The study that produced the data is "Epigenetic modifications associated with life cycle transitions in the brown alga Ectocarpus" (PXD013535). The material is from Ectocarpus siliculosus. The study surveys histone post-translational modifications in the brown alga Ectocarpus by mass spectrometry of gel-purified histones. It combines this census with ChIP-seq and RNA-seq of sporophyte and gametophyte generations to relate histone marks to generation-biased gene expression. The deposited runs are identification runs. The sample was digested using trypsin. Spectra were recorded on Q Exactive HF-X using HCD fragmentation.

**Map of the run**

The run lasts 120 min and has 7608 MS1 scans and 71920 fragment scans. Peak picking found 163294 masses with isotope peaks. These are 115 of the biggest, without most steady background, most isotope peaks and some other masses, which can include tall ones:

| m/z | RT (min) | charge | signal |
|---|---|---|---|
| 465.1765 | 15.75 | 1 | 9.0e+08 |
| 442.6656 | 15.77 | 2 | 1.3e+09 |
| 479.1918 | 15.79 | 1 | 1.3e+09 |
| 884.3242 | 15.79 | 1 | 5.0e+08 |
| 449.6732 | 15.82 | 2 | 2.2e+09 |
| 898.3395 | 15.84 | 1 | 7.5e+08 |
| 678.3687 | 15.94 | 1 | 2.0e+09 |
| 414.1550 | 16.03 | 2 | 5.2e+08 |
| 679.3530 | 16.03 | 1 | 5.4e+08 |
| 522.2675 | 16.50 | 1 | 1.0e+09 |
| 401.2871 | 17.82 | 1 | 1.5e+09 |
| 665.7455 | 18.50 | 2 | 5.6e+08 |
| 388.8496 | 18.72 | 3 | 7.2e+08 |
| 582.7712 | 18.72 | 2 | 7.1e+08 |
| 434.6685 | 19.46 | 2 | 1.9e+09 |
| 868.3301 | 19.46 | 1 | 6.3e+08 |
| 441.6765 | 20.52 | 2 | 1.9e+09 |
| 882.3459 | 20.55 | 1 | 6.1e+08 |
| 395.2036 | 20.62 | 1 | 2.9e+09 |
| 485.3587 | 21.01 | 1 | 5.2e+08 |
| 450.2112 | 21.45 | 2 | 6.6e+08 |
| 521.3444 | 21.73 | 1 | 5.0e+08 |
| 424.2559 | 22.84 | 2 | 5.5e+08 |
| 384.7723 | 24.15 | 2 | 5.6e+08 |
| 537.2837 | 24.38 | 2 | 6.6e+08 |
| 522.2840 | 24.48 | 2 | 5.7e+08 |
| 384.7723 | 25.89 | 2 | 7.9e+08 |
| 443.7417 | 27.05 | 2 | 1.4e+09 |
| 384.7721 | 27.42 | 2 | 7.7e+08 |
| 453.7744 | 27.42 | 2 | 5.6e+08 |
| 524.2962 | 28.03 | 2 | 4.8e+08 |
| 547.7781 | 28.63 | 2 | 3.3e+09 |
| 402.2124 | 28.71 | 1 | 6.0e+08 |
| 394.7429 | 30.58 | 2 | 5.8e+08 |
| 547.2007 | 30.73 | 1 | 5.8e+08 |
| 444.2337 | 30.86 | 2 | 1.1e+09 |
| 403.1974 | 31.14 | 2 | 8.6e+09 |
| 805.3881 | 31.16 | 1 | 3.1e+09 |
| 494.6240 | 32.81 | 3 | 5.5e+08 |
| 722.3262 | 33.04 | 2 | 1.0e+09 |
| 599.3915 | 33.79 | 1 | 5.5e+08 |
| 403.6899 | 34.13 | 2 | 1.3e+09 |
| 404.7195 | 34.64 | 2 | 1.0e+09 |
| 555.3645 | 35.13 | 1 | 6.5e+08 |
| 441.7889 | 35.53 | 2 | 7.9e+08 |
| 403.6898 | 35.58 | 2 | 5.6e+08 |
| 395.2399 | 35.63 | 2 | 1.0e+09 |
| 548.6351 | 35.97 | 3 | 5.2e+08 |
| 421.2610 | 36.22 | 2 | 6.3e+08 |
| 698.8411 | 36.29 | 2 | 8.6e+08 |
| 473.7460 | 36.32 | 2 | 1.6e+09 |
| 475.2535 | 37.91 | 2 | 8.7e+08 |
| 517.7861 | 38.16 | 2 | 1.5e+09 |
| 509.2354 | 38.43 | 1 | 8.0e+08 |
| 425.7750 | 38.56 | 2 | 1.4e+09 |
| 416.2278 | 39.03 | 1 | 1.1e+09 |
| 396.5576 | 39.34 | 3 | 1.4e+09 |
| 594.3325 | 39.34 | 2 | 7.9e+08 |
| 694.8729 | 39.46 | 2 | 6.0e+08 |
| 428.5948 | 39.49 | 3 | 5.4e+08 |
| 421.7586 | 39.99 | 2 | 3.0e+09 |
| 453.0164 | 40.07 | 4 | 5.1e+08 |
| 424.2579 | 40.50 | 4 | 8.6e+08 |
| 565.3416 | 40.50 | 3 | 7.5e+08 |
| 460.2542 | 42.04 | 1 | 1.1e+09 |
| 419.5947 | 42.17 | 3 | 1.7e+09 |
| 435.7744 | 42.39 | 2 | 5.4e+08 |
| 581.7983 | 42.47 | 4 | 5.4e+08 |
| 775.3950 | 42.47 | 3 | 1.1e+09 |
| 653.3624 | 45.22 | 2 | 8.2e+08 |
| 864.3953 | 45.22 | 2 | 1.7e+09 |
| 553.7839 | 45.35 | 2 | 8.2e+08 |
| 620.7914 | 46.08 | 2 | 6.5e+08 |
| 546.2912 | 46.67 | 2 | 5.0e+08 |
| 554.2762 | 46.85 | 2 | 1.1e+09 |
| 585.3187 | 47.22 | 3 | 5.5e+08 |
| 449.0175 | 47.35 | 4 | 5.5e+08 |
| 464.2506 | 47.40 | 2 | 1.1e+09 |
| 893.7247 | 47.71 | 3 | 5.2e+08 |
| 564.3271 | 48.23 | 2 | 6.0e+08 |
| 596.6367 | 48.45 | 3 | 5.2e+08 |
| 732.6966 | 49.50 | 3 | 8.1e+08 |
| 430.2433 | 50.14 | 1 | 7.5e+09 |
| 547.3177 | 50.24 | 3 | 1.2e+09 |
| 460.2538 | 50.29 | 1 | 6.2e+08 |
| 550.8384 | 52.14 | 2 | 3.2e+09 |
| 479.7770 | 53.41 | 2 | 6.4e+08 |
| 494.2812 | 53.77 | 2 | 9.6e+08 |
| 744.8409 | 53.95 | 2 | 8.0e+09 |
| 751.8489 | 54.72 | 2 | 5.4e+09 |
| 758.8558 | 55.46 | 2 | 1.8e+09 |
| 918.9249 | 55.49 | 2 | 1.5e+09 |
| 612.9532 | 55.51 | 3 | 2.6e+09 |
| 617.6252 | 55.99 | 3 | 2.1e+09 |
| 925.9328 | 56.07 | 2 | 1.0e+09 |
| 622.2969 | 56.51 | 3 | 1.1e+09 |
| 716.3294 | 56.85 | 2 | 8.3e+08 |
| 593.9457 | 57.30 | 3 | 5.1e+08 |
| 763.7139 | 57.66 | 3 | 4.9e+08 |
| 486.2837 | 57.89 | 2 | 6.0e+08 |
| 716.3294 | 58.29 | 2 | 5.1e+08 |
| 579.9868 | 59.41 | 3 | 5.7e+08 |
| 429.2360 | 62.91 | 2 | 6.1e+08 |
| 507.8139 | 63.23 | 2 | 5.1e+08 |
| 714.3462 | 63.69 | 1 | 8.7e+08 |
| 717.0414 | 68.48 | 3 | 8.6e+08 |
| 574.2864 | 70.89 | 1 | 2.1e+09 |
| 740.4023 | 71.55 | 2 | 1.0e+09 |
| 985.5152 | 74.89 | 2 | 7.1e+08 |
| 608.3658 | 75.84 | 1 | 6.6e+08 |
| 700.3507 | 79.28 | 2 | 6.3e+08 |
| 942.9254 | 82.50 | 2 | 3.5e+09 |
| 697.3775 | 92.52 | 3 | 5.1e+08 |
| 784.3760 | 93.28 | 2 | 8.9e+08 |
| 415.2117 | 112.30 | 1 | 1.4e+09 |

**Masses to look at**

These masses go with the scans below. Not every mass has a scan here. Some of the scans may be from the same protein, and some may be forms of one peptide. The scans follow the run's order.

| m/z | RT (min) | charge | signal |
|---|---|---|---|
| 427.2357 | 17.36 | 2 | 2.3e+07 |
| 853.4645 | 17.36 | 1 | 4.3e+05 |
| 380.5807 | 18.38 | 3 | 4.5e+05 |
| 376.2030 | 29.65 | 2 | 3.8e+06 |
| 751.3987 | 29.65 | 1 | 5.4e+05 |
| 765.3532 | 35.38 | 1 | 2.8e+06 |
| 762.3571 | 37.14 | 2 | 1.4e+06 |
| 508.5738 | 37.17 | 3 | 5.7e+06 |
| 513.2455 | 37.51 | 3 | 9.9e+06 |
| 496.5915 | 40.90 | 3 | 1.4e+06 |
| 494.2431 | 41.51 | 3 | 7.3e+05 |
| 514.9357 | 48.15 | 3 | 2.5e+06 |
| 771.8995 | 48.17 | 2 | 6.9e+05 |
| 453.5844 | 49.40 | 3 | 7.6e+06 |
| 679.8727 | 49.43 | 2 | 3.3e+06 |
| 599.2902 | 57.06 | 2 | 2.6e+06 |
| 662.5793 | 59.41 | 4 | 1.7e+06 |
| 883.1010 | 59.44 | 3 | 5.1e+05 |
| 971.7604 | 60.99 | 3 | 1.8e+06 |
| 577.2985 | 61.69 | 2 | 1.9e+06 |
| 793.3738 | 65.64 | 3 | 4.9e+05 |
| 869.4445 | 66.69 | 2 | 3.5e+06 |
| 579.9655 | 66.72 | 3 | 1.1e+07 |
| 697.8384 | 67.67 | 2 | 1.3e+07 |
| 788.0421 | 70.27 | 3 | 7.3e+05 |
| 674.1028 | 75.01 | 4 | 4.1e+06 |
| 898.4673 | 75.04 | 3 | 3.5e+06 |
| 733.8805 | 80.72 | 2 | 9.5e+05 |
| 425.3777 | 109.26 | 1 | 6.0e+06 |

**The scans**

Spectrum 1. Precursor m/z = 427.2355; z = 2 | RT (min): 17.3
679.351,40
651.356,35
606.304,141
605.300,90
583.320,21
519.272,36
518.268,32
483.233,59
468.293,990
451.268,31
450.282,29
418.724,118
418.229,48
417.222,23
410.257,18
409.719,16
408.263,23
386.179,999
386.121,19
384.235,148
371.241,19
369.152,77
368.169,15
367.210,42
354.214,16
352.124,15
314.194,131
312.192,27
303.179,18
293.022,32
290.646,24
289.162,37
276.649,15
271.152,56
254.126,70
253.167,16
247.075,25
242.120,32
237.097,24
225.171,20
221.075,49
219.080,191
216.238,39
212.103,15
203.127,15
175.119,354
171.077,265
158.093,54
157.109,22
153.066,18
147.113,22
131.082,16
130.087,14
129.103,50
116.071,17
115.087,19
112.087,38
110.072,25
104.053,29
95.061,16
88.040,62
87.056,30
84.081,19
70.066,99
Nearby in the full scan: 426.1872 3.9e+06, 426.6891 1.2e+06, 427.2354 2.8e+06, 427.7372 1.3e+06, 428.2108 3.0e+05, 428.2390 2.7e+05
Putative peptide: NRDPPVR [high, 99%]
Source protein: 40S ribosomal protein S26 (Esi_0072_0068, D8LSF3)
Peak labels: y_1 at 175.119; y_3 at 371.241; y_4 at 468.293; y_5 at 583.320; b_2 at 271.152; b_3 at 386.179; b_4 at 483.233; b_4++ at 242.120; b_5++ at 290.646; b_6 at 679.351; y_1-H2O at 157.109; y_1-NH3 at 158.093; y_3-NH3 at 354.214; y_4-H2O at 450.282; y_4-NH3 at 451.268; b_2-NH3 at 254.126; b_3-H2O at 368.169; b_3-NH3 at 369.152; a_1 at 87.056; a_6 at 651.356; parent-H2O++ at 418.229; parent-NH3++ at 418.724; imm P at 70.066; imm D at 88.040; imm R-NH3 at 112.087

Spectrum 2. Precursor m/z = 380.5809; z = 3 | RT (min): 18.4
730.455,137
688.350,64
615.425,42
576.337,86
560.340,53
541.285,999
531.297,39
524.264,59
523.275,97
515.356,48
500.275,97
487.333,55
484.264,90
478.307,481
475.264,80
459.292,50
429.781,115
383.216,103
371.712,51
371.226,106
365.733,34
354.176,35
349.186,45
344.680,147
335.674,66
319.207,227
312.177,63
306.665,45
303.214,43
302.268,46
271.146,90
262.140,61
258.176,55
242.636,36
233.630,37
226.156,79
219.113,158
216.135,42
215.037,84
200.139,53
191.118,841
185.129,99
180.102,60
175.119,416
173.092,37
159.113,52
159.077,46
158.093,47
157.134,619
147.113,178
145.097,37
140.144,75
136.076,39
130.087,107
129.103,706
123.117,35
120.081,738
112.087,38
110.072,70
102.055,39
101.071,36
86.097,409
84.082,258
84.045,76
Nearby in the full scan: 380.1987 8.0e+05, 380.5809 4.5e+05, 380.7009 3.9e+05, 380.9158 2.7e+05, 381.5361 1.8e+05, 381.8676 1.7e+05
Putative peptide: AIPKDKAIKR [high, 99%]
Source protein: 40S ribosomal protein S26 (Esi_0072_0068, D8LSF3)
Peak labels: y_1 at 175.119; y_2 at 303.214; y_4 at 487.333; y_5 at 615.425; y_6 at 730.455; y_6++ at 365.733; y_7++ at 429.781; y_8++ at 478.307; y_8+++ at 319.207; b_2 at 185.129; y_1-NH3 at 158.093; y_3-NH3++ at 200.139; a_2 at 157.134; imm K-NH3 at 84.082; imm L/I at 86.097; imm R-NH3 at 112.087

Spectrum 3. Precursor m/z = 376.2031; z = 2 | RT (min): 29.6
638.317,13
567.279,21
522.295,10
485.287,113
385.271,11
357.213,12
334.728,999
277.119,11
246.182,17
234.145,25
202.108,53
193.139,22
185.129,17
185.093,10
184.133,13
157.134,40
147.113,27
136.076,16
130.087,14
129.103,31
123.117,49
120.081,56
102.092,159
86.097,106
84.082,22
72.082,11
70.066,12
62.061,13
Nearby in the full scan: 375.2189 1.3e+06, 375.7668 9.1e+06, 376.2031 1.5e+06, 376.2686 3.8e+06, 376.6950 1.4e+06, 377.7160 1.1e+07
Putative peptide: LAGFESK [high, 99%]
Source protein: Uncharacterized protein (Esi_0000_0239, D8LB46)
Peak labels: y_1 at 147.113; y_2 at 234.145; y_5 at 567.279; y_6 at 638.317; b_2 at 185.129; y_1-H2O at 129.103; y_1-NH3 at 130.087; a_2 at 157.134; imm K-NH3 at 84.082; imm L/I at 86.097; imm F at 120.081

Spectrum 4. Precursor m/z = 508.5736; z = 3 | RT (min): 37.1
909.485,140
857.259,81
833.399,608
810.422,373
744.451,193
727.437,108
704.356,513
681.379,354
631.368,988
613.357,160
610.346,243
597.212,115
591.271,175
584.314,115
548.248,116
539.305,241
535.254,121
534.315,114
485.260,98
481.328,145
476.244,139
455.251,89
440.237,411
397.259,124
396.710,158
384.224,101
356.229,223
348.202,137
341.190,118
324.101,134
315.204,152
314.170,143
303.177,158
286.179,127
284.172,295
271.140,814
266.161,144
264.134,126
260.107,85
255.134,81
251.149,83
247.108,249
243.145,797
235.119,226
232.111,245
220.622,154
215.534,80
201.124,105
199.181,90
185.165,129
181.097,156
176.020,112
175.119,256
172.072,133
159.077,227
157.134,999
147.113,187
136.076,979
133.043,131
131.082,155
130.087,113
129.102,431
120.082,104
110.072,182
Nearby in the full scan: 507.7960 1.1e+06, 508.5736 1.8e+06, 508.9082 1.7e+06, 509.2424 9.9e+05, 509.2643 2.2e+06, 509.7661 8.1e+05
Putative peptide: QYYC(+57.02)VEAAVHQR [high, 99%]
Source protein: 40S ribosomal protein S26 (Esi_0072_0068, D8LSF3)
Peak labels: y_1 at 175.119; y_2 at 303.177; y_3 at 440.237; y_3++ at 220.622; y_4 at 539.305; y_5 at 610.346; y_6 at 681.379; y_6++ at 341.190; y_7 at 810.422; y_8 at 909.485; y_8++ at 455.251; y_7-H2O++ at 396.710; b_4-H2O at 597.212; a_2 at 264.134; imm H at 110.072; imm C(cam) at 133.043; imm Y at 136.076

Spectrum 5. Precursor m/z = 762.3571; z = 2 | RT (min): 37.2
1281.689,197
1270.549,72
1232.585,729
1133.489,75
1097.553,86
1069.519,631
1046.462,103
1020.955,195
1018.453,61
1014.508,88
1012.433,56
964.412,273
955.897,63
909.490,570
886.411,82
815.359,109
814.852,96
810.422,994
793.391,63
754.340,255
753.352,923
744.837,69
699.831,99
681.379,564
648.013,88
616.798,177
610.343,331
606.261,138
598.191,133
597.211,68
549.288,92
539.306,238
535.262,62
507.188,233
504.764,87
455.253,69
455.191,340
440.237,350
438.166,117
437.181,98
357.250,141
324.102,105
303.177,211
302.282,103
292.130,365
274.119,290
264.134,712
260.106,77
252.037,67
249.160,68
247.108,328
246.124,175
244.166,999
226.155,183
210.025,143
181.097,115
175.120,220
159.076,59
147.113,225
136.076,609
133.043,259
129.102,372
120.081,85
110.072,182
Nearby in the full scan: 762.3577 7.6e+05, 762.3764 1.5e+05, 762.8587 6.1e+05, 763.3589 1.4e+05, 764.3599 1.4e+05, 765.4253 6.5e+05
Same neutral mass as scan 4, in a different charge state and at about the same time. Shared peaks include scan 4's y_2, y_3, y_4, y_5, y_6, y_7, y_8 and y_8++.
Putative peptide: QYYC(+57.02)VEAAVHQR [high, 99%]
Source protein: 40S ribosomal protein S26 (Esi_0072_0068, D8LSF3)
Peak labels: y_1 at 175.120; y_2 at 303.177; y_3 at 440.237; y_4 at 539.306; y_5 at 610.343; y_6 at 681.379; y_7 at 810.422; y_8 at 909.490; y_8++ at 455.253; y_9 at 1069.519; y_9++ at 535.262; y_10 at 1232.585; y_10++ at 616.798; b_2 at 292.130; b_3 at 455.191; y_7-NH3 at 793.391; b_2-H2O at 274.119; b_3-H2O at 437.181; b_3-NH3 at 438.166; b_4-H2O at 597.211; b_4-NH3 at 598.191; a_2 at 264.134; parent-H2O++ at 753.352; internal C(+57.02)V at 260.106; internal YC(+57.02) at 324.102; imm H at 110.072; imm C(cam) at 133.043; imm Y at 136.076

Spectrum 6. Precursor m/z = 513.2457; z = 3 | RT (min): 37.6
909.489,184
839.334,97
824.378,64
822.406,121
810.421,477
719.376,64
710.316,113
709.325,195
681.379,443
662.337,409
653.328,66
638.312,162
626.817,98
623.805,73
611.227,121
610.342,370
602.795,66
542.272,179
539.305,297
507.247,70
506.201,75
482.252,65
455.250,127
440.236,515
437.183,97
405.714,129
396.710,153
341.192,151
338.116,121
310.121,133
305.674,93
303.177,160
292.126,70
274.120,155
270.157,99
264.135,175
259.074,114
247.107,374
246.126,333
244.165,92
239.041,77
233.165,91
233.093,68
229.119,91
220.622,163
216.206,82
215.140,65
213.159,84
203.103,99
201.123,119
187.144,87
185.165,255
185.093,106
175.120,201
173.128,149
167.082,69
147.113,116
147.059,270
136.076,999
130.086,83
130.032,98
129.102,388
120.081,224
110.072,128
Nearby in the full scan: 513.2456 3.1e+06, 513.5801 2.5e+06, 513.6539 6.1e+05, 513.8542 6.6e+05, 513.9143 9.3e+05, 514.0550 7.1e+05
Compared with scan 5, the neutral mass is about 14.02 Da heavier. Shared peaks include scan 5's y_2, y_3, y_4, y_5, y_6, y_7, y_8 and y_8++. Shifted by that mass, divided by the ion's charge: scan 5's y_9++ to 542.272, y_10++ to 623.805.
Putative peptide: QYYC(+71.04)VEAAVHQR [fairly high, 90%]
Source protein: 40S ribosomal protein S26 (Esi_0072_0068, D8LSF3)
Peak labels: y_1 at 175.120; y_2 at 303.177; y_3 at 440.236; y_3++ at 220.622; y_4 at 539.305; y_4++ at 270.157; y_5 at 610.342; y_5++ at 305.674; y_6 at 681.379; y_6++ at 341.192; y_7 at 810.421; y_7++ at 405.714; y_8 at 909.489; y_8++ at 455.250; y_9++ at 542.272; y_10++ at 623.805; b_2 at 292.126; y_7-H2O++ at 396.710; b_2-H2O at 274.120; b_3-H2O at 437.183; b_4-H2O at 611.227; b_6-H2O at 839.334; a_2 at 264.135; internal VE-CO at 201.123; internal VE at 229.119; internal YC(+71.04)-CO at 310.121; internal YC(+71.04) at 338.116; imm H at 110.072; imm Y at 136.076

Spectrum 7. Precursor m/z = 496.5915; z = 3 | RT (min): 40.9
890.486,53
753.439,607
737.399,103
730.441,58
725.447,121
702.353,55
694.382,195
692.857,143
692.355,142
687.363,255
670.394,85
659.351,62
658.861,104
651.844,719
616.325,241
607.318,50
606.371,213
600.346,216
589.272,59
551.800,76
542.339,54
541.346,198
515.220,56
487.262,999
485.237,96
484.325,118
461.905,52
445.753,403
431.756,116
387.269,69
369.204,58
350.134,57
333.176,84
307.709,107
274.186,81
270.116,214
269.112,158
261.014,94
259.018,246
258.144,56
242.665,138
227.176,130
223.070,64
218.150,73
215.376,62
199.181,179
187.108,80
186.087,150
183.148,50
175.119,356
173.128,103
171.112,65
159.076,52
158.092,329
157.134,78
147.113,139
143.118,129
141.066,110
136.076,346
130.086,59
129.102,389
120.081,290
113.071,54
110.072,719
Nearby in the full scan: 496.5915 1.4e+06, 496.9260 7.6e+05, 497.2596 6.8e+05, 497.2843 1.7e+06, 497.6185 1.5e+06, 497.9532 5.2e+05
Putative peptide: NAAERFEEGPIVR [high, 99%]
Source protein: Uncharacterized protein (Esi_0000_0239, D8LB46)
Peak labels: y_1 at 175.119; y_2 at 274.186; y_3 at 387.269; y_4 at 484.325; y_4++ at 242.665; y_5 at 541.346; y_6 at 670.394; y_9++ at 551.800; y_10++ at 616.325; y_11++ at 651.844; y_12++ at 687.363; b_2 at 186.087; y_10-H2O++ at 607.318; a_2 at 158.092; imm F at 120.081
Likely also present: RPIAPAFHIPSQR, charge 3, m/z 497.28; its peaks: y_4 at 487.262; y_5 at 600.346; b_6 at 606.371; b_7 at 753.439

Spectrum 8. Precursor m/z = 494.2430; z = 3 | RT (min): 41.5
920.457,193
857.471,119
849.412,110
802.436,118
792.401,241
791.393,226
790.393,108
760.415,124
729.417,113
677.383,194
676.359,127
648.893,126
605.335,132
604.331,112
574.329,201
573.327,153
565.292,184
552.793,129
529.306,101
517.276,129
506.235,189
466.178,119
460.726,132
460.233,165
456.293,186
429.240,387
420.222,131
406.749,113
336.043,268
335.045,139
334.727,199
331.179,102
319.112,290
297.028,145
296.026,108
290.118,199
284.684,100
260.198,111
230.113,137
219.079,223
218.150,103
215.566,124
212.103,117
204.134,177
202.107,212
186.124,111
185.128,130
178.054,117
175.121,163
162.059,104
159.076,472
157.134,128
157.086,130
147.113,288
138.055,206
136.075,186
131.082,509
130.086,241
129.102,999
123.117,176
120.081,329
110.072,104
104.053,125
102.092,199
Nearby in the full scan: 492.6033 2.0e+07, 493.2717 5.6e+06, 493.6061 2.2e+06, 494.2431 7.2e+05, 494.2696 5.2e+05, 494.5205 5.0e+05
Putative peptide: SAAM(+15.99)AIAAAMKEN(+0.98)GK [fairly high, 90%]
Source protein: Uncharacterized protein (Esi_0022_0051, D8LID8)
Peak labels: y_1 at 147.113; y_2 at 204.134; y_8 at 849.412; y_9 at 920.457; y_9++ at 460.726; y_10++ at 517.276; y_11++ at 552.793; b_2 at 159.076; b_3 at 230.113; y_1-H2O at 129.102; y_1-NH3 at 130.086; y_2-H2O at 186.124; b_3-H2O at 212.103; a_2 at 131.082; internal AAM(+15.99) at 290.118; internal AMK at 331.179; imm M at 104.053

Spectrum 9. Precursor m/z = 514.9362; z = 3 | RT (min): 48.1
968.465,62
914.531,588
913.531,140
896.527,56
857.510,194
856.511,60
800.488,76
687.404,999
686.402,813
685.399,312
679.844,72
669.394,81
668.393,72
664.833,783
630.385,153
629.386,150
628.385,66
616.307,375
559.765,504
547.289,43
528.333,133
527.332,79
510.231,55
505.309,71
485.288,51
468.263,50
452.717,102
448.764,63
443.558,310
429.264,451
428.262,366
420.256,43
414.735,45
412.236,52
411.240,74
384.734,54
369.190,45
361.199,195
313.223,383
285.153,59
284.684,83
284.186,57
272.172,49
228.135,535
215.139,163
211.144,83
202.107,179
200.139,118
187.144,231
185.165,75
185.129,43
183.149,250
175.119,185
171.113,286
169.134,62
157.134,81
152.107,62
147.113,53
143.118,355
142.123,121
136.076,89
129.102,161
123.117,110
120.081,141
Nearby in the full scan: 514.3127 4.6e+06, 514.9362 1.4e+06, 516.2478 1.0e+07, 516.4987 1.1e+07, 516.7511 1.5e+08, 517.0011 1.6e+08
Putative peptide: LTPIVDREEEWR [high, 99%]
Source protein: Uncharacterized protein (Esi_0000_0239, D8LB46)
Peak labels: y_1 at 175.119; y_2 at 361.199; y_6++ at 452.717; y_7++ at 510.231; y_8++ at 559.765; y_9++ at 616.307; y_10++ at 664.833; y_10+++ at 443.558; b_2 at 215.139; a_2 at 187.144

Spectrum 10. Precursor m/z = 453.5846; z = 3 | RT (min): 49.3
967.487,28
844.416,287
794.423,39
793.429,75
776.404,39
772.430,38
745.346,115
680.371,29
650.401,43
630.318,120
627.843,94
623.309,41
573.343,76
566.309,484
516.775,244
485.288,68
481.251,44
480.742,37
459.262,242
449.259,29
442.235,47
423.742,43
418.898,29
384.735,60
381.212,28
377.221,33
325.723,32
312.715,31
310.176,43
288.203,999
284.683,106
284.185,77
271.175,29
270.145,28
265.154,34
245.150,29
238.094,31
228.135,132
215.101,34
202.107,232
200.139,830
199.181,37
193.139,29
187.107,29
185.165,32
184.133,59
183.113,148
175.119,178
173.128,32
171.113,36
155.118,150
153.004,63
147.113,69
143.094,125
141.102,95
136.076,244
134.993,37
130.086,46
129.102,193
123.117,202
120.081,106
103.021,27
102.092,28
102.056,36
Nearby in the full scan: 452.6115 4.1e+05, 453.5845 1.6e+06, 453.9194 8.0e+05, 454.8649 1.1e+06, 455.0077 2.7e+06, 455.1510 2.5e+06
Putative peptide: NIVDASSLRDIR [high, 99%]
Source protein: 40S ribosomal protein S26 (Esi_0072_0068, D8LSF3)
Peak labels: y_1 at 175.119; y_2 at 288.203; y_7++ at 423.742; y_8++ at 459.262; y_9++ at 516.775; y_10++ at 566.309; b_2 at 228.135; b_4 at 442.235; y_2-NH3 at 271.175; b_3-NH3 at 310.176; a_2 at 200.139; internal VD-CO at 187.107; internal VD at 215.101

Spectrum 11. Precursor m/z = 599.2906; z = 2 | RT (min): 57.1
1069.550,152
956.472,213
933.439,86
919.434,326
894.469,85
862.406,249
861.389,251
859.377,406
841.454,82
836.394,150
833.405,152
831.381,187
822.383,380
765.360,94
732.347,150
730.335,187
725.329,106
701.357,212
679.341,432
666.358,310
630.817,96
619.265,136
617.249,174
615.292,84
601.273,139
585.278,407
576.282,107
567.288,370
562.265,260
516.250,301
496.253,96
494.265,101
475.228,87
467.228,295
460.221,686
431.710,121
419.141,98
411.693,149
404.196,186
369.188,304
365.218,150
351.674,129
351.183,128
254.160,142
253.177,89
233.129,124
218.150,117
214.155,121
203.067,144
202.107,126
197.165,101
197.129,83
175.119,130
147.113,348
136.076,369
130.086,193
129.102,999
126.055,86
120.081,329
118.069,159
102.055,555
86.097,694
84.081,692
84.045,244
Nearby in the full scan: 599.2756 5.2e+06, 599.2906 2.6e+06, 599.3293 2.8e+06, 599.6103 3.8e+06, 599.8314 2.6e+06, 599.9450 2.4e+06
Putative peptide: SDTDLVASFSR [high, 99%]
Source protein: Uncharacterized protein (Esi_0005_0002, D8LNL2)
Peak labels: y_1 at 175.119; y_4 at 496.253; y_5 at 567.288; y_6 at 666.358; y_8 at 894.469; b_2 at 203.067; b_4 at 419.141; imm L/I at 86.097; imm F at 120.081

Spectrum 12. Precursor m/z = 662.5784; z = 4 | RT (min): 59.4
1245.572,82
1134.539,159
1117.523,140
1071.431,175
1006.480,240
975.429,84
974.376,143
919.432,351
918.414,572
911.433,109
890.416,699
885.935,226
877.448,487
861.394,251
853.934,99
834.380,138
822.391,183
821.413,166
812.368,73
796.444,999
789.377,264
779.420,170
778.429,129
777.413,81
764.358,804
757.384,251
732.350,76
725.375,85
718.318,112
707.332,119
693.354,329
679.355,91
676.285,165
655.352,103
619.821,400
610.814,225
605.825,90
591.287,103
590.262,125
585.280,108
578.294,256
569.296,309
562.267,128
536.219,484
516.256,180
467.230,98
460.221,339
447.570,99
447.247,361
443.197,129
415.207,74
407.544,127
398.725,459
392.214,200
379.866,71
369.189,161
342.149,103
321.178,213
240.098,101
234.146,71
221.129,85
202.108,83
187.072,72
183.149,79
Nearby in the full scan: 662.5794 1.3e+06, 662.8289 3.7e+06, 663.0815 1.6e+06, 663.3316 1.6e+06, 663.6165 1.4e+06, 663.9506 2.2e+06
Putative peptide: LRRPGTDPPM(+15.99)TFQQELGEWASSK [high, 99%]
Source protein: Uncharacterized protein (Esi_0022_0051, D8LID8)
Peak labels: y_2 at 234.146; y_3 at 321.178; y_4 at 392.214; y_5 at 578.294; y_6 at 707.332; y_7 at 764.358; y_8 at 877.448; y_9 at 1006.480; y_10 at 1134.539; b_7 at 796.444; b_7++ at 398.725; b_8++ at 447.247; b_10++ at 569.296; b_10+++ at 379.866; b_11++ at 619.821; b_12++ at 693.354; b_13++ at 757.384; b_14++ at 821.413; b_15++ at 885.935; y_10-NH3 at 1117.523; y_11-NH3 at 1245.572; y_17-NH3++ at 975.429; b_7-H2O at 778.429; b_7-NH3 at 779.420; b_11-H2O++ at 610.814; internal GE at 187.072; internal PPM(+15.99) at 342.149; internal PPM(+15.99)T at 443.197; internal PPM(+15.99)TF at 590.262

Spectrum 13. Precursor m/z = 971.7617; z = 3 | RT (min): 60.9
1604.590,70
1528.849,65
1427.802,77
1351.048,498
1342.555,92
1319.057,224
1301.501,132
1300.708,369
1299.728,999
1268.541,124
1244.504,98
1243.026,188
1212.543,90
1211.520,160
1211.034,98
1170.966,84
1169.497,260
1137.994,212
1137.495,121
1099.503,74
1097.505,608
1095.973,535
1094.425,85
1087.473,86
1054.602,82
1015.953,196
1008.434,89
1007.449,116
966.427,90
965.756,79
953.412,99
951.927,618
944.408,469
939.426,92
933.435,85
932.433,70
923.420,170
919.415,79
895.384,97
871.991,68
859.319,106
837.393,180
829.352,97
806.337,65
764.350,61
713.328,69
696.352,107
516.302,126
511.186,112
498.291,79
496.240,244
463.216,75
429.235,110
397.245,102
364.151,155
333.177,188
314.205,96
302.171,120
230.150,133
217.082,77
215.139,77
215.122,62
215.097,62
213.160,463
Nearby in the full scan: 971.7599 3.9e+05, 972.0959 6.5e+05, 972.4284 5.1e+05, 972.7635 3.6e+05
Putative peptide: unknown

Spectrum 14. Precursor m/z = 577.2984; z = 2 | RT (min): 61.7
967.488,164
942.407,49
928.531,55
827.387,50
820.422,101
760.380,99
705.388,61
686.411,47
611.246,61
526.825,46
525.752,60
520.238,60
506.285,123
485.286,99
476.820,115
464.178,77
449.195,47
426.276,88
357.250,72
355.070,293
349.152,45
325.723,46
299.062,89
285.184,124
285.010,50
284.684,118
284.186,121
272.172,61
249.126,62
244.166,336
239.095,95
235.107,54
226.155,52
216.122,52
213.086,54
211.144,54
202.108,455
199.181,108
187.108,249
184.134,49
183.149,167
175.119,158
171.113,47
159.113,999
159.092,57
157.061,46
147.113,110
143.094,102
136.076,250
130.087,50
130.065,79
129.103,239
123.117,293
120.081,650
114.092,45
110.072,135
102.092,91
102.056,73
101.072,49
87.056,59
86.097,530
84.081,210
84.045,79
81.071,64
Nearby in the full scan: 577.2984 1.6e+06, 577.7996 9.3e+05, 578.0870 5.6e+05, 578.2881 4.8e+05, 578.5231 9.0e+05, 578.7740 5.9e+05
Putative peptide: SVFDNYALPK [high, 99%]
Source protein: 40S ribosomal protein S26 (Esi_0072_0068, D8LSF3)
Peak labels: y_1 at 147.113; y_2 at 244.166; y_3 at 357.250; y_6 at 705.388; y_7 at 820.422; y_8 at 967.488; b_2 at 187.108; y_1-H2O at 129.103; y_1-NH3 at 130.087; y_2-H2O at 226.155; a_2 at 159.113; internal LP-CO at 183.149; internal LP at 211.144; internal YA at 235.107; internal NYA at 349.152; internal DNYA at 464.178; imm K-NH3 at 84.081; imm L/I at 86.097; imm N at 87.056; imm F at 120.081; imm Y at 136.076

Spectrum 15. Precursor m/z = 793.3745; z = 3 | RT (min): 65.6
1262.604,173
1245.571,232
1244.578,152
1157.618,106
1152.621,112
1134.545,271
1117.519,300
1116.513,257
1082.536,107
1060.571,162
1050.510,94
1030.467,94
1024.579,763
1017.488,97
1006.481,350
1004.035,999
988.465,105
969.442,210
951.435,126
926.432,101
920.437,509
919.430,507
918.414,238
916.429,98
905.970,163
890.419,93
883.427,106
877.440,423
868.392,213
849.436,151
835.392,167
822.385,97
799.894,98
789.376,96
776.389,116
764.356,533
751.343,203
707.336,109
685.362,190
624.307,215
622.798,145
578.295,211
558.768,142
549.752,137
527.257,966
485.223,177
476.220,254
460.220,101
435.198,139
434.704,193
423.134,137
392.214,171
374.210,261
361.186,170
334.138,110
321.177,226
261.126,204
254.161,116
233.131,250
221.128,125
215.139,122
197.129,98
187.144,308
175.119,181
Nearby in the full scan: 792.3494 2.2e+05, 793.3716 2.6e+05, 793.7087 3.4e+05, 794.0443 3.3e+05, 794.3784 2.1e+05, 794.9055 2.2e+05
Against scan 12, the neutral mass is about 269.18 Da lighter. Recurring here: scan 12's y_3, y_4, y_5, y_6, y_7, y_8, y_9 and y_10. Shifted by that mass, divided by the ion's charge: scan 12's b_7 to 527.257 (b_5 here), b_10++ to 434.704 (b_8++ here), b_11++ to 485.223 (b_9++ here), b_12++ to 558.768 (b_10++ here), b_13++ to 622.798 (b_11++ here).
Putative peptide: RPGTDPPM(+15.99)TFQQELGEWASSK [high, 99%]
Source protein: Uncharacterized protein (Esi_0022_0051, D8LID8)
Peak labels: y_3 at 321.177; y_4 at 392.214; y_5 at 578.295; y_6 at 707.336; y_7 at 764.356; y_8 at 877.440; y_9 at 1006.481; y_10 at 1134.545; y_11 at 1262.604; y_16++ at 926.432; b_2 at 254.161; b_5 at 527.257; b_6 at 624.307; b_7++ at 361.186; b_8 at 868.392; b_8++ at 434.704; b_9 at 969.442; b_9++ at 485.223; b_10 at 1116.513; b_10++ at 558.768; b_11 at 1244.578; b_11++ at 622.798; b_13++ at 751.343; y_4-H2O at 374.210; y_9-H2O at 988.465; y_10-NH3 at 1117.519; y_11-NH3 at 1245.571; b_9-H2O at 951.435; b_9-H2O++ at 476.220; b_10-H2O++ at 549.752

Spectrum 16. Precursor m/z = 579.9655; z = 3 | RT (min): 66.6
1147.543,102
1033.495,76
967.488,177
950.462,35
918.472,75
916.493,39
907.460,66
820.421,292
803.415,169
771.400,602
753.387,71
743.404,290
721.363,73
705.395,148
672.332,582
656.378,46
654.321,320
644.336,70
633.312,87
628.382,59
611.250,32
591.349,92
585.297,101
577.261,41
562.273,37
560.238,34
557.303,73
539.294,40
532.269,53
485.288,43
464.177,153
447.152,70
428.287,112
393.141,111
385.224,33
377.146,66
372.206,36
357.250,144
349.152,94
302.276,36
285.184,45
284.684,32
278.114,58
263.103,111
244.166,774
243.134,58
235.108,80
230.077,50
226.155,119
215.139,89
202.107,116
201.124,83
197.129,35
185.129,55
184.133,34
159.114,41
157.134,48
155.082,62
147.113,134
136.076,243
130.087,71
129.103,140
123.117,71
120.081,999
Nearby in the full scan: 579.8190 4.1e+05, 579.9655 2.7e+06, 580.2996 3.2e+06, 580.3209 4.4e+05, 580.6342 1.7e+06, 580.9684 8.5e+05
Against scan 14, the neutral mass is about 584.29 Da heavier. The peaks in common include that scan's y_1, y_2, y_3, y_6, y_7 and y_8. Shifted by that mass: that scan's b_2 to 771.400 (b_7 here).
Putative peptide: DIREASVFDNYALPK [high, 99%]
Source protein: 40S ribosomal protein S26 (Esi_0072_0068, D8LSF3)
Peak labels: y_1 at 147.113; y_2 at 244.166; y_3 at 357.250; y_4 at 428.287; y_5 at 591.349; y_6 at 705.395; y_7 at 820.421; y_8 at 967.488; b_3 at 385.224; b_5 at 585.297; b_6 at 672.332; b_7 at 771.400; b_8 at 918.472; b_9 at 1033.495; b_10 at 1147.543; y_1-H2O at 129.103; y_1-NH3 at 130.087; y_2-H2O at 226.155; y_8-NH3 at 950.462; y_14-NH3++ at 803.415; b_6-H2O at 654.321; b_7-H2O at 753.387; a_2 at 201.124; a_5 at 557.303; a_6 at 644.336; a_7 at 743.404; internal AL-CO at 157.134; internal AL at 185.129; internal DN at 230.077; internal YA at 235.108; internal FD at 263.103; internal NY at 278.114; internal NYA at 349.152; internal FDN at 377.146; internal DNY at 393.141; internal DNYA at 464.177; imm F at 120.081; imm Y at 136.076

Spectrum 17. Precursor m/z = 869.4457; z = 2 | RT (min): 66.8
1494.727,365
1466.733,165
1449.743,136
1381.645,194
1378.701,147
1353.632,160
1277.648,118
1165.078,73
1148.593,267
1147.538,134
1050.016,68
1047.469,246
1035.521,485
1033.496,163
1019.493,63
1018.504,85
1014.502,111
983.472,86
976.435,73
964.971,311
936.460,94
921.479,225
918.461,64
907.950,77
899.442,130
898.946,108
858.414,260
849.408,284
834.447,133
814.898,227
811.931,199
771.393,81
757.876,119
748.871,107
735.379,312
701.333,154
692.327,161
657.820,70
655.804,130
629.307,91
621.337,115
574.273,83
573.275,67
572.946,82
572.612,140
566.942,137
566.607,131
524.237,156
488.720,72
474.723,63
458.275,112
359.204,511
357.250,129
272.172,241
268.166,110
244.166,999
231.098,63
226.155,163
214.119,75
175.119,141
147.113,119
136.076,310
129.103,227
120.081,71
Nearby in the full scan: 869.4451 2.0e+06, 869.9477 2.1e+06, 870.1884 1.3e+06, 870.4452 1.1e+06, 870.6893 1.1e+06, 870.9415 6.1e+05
Same neutral mass as scan 16, at another charge and at about the same time. The peaks in common include scan 16's b_7, b_8, b_9, b_10, y_1, y_2 and y_3.
Putative peptide: DIREASVFDNYALPK [high, 99%]
Source protein: 40S ribosomal protein S26 (Esi_0072_0068, D8LSF3)
Peak labels: y_1 at 147.113; y_2 at 244.166; y_3 at 357.250; y_14++ at 811.931; b_7 at 771.393; b_8 at 918.461; b_9 at 1033.496; b_10 at 1147.538; b_10++ at 574.273; b_11++ at 655.804; b_12 at 1381.645; b_13 at 1494.727; y_1-H2O at 129.103; y_2-H2O at 226.155; a_13 at 1466.733; imm F at 120.081; imm Y at 136.076

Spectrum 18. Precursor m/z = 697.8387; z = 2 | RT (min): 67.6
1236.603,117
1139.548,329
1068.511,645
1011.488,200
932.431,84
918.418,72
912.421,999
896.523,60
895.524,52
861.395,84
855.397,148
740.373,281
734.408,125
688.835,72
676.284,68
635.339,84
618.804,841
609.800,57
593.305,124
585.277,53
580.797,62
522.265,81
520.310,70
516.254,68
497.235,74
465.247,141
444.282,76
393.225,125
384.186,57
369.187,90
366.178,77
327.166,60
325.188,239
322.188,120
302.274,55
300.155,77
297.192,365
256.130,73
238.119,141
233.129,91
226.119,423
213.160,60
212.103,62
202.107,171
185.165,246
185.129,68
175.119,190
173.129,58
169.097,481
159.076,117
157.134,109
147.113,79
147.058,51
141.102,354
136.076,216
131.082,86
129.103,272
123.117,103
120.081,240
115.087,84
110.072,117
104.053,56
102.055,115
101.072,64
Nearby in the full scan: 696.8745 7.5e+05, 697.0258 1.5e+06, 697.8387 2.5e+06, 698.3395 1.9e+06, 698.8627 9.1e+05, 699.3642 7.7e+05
Putative peptide: GTPAGVGDFAEAFR [high, 99%]
Source protein: Uncharacterized protein (Esi_0022_0051, D8LID8)
Peak labels: y_1 at 175.119; y_2 at 322.188; y_3 at 393.225; y_4 at 522.265; y_5 at 593.305; y_6 at 740.373; y_7 at 855.397; y_8 at 912.421; y_9 at 1011.488; y_10 at 1068.511; y_11 at 1139.548; y_12 at 1236.603; y_12++ at 618.804; b_2 at 159.076; b_3 at 256.130; b_4 at 327.166; b_5 at 384.186; y_12-H2O++ at 609.800; b_3-H2O at 238.119; b_5-H2O at 366.178; b_6-H2O at 465.247; a_2 at 131.082; parent-H2O++ at 688.835; internal PA-CO at 141.102; internal PA at 169.097; internal PAG at 226.119; internal PAGV at 325.188; internal PAGVGD at 497.235; imm E at 102.055; imm F at 120.081

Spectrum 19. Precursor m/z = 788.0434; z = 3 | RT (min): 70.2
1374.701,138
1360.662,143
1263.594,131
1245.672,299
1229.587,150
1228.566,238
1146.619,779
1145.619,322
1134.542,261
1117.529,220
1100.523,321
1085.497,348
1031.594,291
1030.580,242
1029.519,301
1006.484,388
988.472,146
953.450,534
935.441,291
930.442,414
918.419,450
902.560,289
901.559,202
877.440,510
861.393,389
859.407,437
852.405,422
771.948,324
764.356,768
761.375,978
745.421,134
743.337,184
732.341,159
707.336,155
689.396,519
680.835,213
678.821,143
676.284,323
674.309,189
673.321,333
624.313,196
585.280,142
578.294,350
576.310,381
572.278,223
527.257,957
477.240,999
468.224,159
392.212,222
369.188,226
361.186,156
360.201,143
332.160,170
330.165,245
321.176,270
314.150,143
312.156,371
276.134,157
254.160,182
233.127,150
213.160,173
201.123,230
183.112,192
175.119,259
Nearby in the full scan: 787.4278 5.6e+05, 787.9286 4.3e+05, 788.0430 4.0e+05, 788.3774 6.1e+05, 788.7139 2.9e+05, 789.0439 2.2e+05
Against scan 15, this peptide measures about 15.99 Da lighter. The peaks in common include that scan's y_3, y_4, y_5, y_6, y_7, y_8, y_9 and y_10. Moved by the same mass, divided by the ion's charge: that scan's b_8 to 852.405, b_9 to 953.450, b_10 to 1100.523, b_11 to 1228.566, b_13++ to 743.337.
Putative peptide: RPGTDPPMTFQQELGEWASSK [high, 99%]
Source protein: Uncharacterized protein (Esi_0022_0051, D8LID8)
Peak labels: y_3 at 321.176; y_4 at 392.212; y_5 at 578.294; y_6 at 707.336; y_7 at 764.356; y_8 at 877.440; y_9 at 1006.484; y_10 at 1134.542; y_16++ at 918.419; b_2 at 254.160; b_5 at 527.257; b_6 at 624.313; b_7++ at 361.186; b_8 at 852.405; b_9 at 953.450; b_10 at 1100.523; b_11 at 1228.566; b_12++ at 678.821; b_13++ at 743.337; y_9-H2O at 988.472; y_10-NH3 at 1117.529; y_15-NH3++ at 861.393; b_9-H2O at 935.441; b_9-H2O++ at 468.224; internal FQ at 276.134
Likely also present: LSEVDEIVLVGGSTR, charge 2, m/z 787.43; its peaks: y_1 at 175.119; b_2 at 201.123; b_3 at 330.165; y_5 at 477.240; y_6 at 576.310; y_7 at 689.396; y_11 at 1145.619

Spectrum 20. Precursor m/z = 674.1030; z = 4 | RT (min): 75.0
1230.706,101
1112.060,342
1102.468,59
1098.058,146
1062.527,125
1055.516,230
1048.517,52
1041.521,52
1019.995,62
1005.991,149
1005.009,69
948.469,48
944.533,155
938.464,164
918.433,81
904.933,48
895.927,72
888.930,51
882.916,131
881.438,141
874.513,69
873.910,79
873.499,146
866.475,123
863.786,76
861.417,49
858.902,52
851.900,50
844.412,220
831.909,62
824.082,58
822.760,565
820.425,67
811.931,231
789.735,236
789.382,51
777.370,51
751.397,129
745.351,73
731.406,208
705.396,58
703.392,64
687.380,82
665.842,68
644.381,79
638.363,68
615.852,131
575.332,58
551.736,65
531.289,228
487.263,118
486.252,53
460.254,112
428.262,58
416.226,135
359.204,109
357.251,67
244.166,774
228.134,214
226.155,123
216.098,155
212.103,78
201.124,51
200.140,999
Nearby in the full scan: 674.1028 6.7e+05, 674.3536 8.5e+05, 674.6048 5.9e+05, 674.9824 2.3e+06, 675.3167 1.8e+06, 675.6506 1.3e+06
Compared with scan 17, this peptide measures about 955.51 Da heavier. Recurring here: scan 17's y_2, y_3 and y_14++.
Putative peptide: NIVDASSLRDIREASVFDNYALPK [fairly high, 90%]
Source protein: 40S ribosomal protein S26 (Esi_0072_0068, D8LSF3)
Peak labels: y_2 at 244.166; y_3 at 357.251; y_6 at 705.396; y_7 at 820.425; y_14++ at 811.931; y_20+++ at 751.397; y_21+++ at 789.735; y_22+++ at 822.760; b_2 at 228.134; y_2-H2O at 226.155; a_2 at 200.140

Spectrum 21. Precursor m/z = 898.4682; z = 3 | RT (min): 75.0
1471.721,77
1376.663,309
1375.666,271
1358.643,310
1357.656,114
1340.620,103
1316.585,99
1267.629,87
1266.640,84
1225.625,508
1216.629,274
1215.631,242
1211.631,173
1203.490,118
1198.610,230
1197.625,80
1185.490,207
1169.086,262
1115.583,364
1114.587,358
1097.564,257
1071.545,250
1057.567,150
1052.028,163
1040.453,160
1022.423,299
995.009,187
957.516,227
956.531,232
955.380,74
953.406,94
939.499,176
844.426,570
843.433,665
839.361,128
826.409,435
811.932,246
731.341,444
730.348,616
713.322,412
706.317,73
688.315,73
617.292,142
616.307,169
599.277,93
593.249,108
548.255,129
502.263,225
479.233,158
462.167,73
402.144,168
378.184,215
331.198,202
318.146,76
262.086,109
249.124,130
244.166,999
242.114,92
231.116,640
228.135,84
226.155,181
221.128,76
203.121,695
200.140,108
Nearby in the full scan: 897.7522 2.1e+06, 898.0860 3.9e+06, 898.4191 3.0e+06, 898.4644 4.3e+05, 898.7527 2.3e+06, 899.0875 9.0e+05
Same neutral mass as scan 20, in a different charge state and at about the same time. Shared peaks include that scan's b_2, y_2 and y_14++.
Putative peptide: NIVDASSLRDIREASVFDNYALPK [fairly high, 90%]
Source protein: 40S ribosomal protein S26 (Esi_0072_0068, D8LSF3)
Peak labels: y_2 at 244.166; y_14++ at 811.932; b_2 at 228.135; b_10 at 1071.545; b_18++ at 995.009; b_19++ at 1052.028; b_21++ at 1169.086; b_22++ at 1225.625; y_2-H2O at 226.155; b_9-NH3 at 939.499; a_2 at 200.140
Likely also present: MVFTSSADGGSYIC(+57.02)TGTLLNNGNSPK, charge 3, m/z 897.75; its peaks: b_2 at 231.116; y_3 at 331.198; b_3 at 378.184; b_4 at 479.233; y_5 at 502.263; y_6 at 616.307; y_7 at 730.348; b_8 at 839.361; y_8 at 843.433; b_10 at 953.406; y_10 at 1057.567; y_11 at 1114.587; y_12 at 1215.631; b_13 at 1316.585; y_13 at 1375.666

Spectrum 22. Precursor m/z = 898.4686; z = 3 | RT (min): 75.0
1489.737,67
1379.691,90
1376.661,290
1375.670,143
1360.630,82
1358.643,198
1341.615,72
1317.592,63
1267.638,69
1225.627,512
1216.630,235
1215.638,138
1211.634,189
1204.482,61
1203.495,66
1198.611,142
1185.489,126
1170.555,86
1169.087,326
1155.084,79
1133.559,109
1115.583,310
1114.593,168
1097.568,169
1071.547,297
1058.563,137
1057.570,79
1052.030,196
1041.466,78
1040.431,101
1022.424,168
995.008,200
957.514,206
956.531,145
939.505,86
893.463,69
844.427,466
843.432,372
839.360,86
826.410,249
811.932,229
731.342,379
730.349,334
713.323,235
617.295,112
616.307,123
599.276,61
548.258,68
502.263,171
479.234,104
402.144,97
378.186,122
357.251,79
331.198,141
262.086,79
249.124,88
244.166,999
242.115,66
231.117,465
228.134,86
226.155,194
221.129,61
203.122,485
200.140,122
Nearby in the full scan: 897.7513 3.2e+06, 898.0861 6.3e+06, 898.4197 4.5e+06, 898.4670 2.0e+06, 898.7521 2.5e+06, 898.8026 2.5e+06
Same neutral mass as scan 20, at another charge and at about the same time. Shared peaks include that scan's b_2, y_2, y_3 and y_14++.
Putative peptide: NIVDASSLRDIREASVFDNYALPK [fairly high, 90%]
Source protein: 40S ribosomal protein S26 (Esi_0072_0068, D8LSF3)
Peak labels: y_2 at 244.166; y_3 at 357.251; y_14++ at 811.932; b_2 at 228.134; b_10 at 1071.547; b_18++ at 995.008; b_19++ at 1052.030; b_20++ at 1133.559; b_21++ at 1169.087; b_22++ at 1225.627; y_2-H2O at 226.155; a_2 at 200.140
Likely also present: MVFTSSADGGSYIC(+57.02)TGTLLNNGNSPK, charge 3, m/z 897.75; its peaks: b_2 at 231.117; y_3 at 331.198; b_3 at 378.186; b_4 at 479.234; y_5 at 502.263; y_6 at 616.307; y_7 at 730.349; b_8 at 839.360; y_8 at 843.432; b_11 at 1040.431; y_10 at 1057.570; y_11 at 1114.593; b_12 at 1203.495; y_12 at 1215.638; y_13 at 1375.670

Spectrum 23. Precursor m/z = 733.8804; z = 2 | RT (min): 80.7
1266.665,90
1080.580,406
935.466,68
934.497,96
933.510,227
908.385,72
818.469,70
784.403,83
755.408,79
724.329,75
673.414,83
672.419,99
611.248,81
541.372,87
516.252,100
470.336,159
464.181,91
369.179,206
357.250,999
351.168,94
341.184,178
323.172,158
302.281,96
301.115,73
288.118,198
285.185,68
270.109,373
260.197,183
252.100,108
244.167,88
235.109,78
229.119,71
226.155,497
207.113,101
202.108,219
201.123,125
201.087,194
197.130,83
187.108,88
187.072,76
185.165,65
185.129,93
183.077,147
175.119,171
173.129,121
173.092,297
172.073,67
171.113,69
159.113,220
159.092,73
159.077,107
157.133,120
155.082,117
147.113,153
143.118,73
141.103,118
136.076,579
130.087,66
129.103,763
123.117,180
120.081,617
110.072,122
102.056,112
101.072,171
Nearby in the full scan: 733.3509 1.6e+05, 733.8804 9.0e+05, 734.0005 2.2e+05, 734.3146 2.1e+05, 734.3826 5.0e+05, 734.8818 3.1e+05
Putative peptide: EASVFDNYALPKL [high, 99%]
Source protein: 40S ribosomal protein S26 (Esi_0072_0068, D8LSF3)
Peak labels: y_2 at 260.197; y_3 at 357.250; y_4 at 470.336; y_5 at 541.372; y_7 at 818.469; y_8 at 933.510; y_9 at 1080.580; y_11 at 1266.665; b_2 at 201.087; b_3 at 288.118; b_2-H2O at 183.077; b_3-H2O at 270.109; b_4-H2O at 369.179; b_5-H2O at 516.252; b_8-H2O at 908.385; a_1 at 102.056; a_2 at 173.092; internal AL-CO at 157.133; internal AS at 159.077; internal SV-CO at 159.113; internal AL at 185.129; internal SV at 187.108; internal YA-CO at 207.113; internal PK at 226.155; internal YA at 235.109; internal DNYA at 464.181; imm F at 120.081; imm Y at 136.076

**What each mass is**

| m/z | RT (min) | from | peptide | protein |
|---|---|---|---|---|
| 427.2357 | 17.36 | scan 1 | NRDPPVR | 40S ribosomal protein S26 (D8LSF3) |
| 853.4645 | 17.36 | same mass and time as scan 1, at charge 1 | NRDPPVR | 40S ribosomal protein S26 (D8LSF3) |
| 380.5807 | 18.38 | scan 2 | AIPKDKAIKR | 40S ribosomal protein S26 (D8LSF3) |
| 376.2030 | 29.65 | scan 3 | LAGFESK | Uncharacterized protein (D8LB46) |
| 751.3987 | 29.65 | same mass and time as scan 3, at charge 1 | LAGFESK | Uncharacterized protein (D8LB46) |
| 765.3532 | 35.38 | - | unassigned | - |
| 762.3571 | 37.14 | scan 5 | QYYC(+57.02)VEAAVHQR | 40S ribosomal protein S26 (D8LSF3) |
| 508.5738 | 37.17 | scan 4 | QYYC(+57.02)VEAAVHQR | 40S ribosomal protein S26 (D8LSF3) |
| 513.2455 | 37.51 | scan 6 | QYYC(+71.04)VEAAVHQR | 40S ribosomal protein S26 (D8LSF3) |
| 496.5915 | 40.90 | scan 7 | NAAERFEEGPIVR | Uncharacterized protein (D8LB46) |
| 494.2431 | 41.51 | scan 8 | SAAM(+15.99)AIAAAMKEN(+0.98)GK | Uncharacterized protein (D8LID8) |
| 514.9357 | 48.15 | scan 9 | LTPIVDREEEWR | Uncharacterized protein (D8LB46) |
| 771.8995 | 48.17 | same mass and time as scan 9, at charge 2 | LTPIVDREEEWR | Uncharacterized protein (D8LB46) |
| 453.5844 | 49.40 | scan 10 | NIVDASSLRDIR | 40S ribosomal protein S26 (D8LSF3) |
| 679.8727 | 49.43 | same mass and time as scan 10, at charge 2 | NIVDASSLRDIR | 40S ribosomal protein S26 (D8LSF3) |
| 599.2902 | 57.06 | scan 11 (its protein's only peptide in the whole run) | SDTDLVASFSR | Uncharacterized protein (D8LNL2) (rests on one peptide) |
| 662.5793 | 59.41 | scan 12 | LRRPGTDPPM(+15.99)TFQQELGEWASSK | Uncharacterized protein (D8LID8) |
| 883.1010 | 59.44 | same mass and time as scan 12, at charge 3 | LRRPGTDPPM(+15.99)TFQQELGEWASSK | Uncharacterized protein (D8LID8) |
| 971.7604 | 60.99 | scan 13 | unassigned | - |
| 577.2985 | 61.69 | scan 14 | SVFDNYALPK | 40S ribosomal protein S26 (D8LSF3) |
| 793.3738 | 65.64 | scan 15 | RPGTDPPM(+15.99)TFQQELGEWASSK | Uncharacterized protein (D8LID8) |
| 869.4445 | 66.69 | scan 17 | DIREASVFDNYALPK | 40S ribosomal protein S26 (D8LSF3) |
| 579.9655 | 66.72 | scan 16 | DIREASVFDNYALPK | 40S ribosomal protein S26 (D8LSF3) |
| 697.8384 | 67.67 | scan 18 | GTPAGVGDFAEAFR | Uncharacterized protein (D8LID8) |
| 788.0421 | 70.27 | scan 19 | RPGTDPPMTFQQELGEWASSK | Uncharacterized protein (D8LID8) |
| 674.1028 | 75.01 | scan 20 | NIVDASSLRDIREASVFDNYALPK | 40S ribosomal protein S26 (D8LSF3) |
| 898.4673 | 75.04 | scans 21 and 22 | NIVDASSLRDIREASVFDNYALPK | 40S ribosomal protein S26 (D8LSF3) |
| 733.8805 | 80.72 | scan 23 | EASVFDNYALPKL | 40S ribosomal protein S26 (D8LSF3) |
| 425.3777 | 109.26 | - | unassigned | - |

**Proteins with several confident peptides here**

- Scans 1, 2, 4, 5, 6, 10, 14, 16, 17, 20, 21, 22 and 23: 8 peptides of 40S ribosomal protein S26 (Esi_0072_0068, D8LSF3). These scans cover residues 29-38, 43-67, 71-82 and 94-100 of its 106 residues.
- Scans 3, 7 and 9: 3 peptides of Uncharacterized protein (Esi_0000_0239, D8LB46). These scans cover residues 141-159 and 162-174 of its 209 residues.
- Scans 8, 12, 15, 18 and 19: 4 peptides of Uncharacterized protein (Esi_0022_0051, D8LID8). These scans cover residues 108-136 and 140-162 of its 164 residues.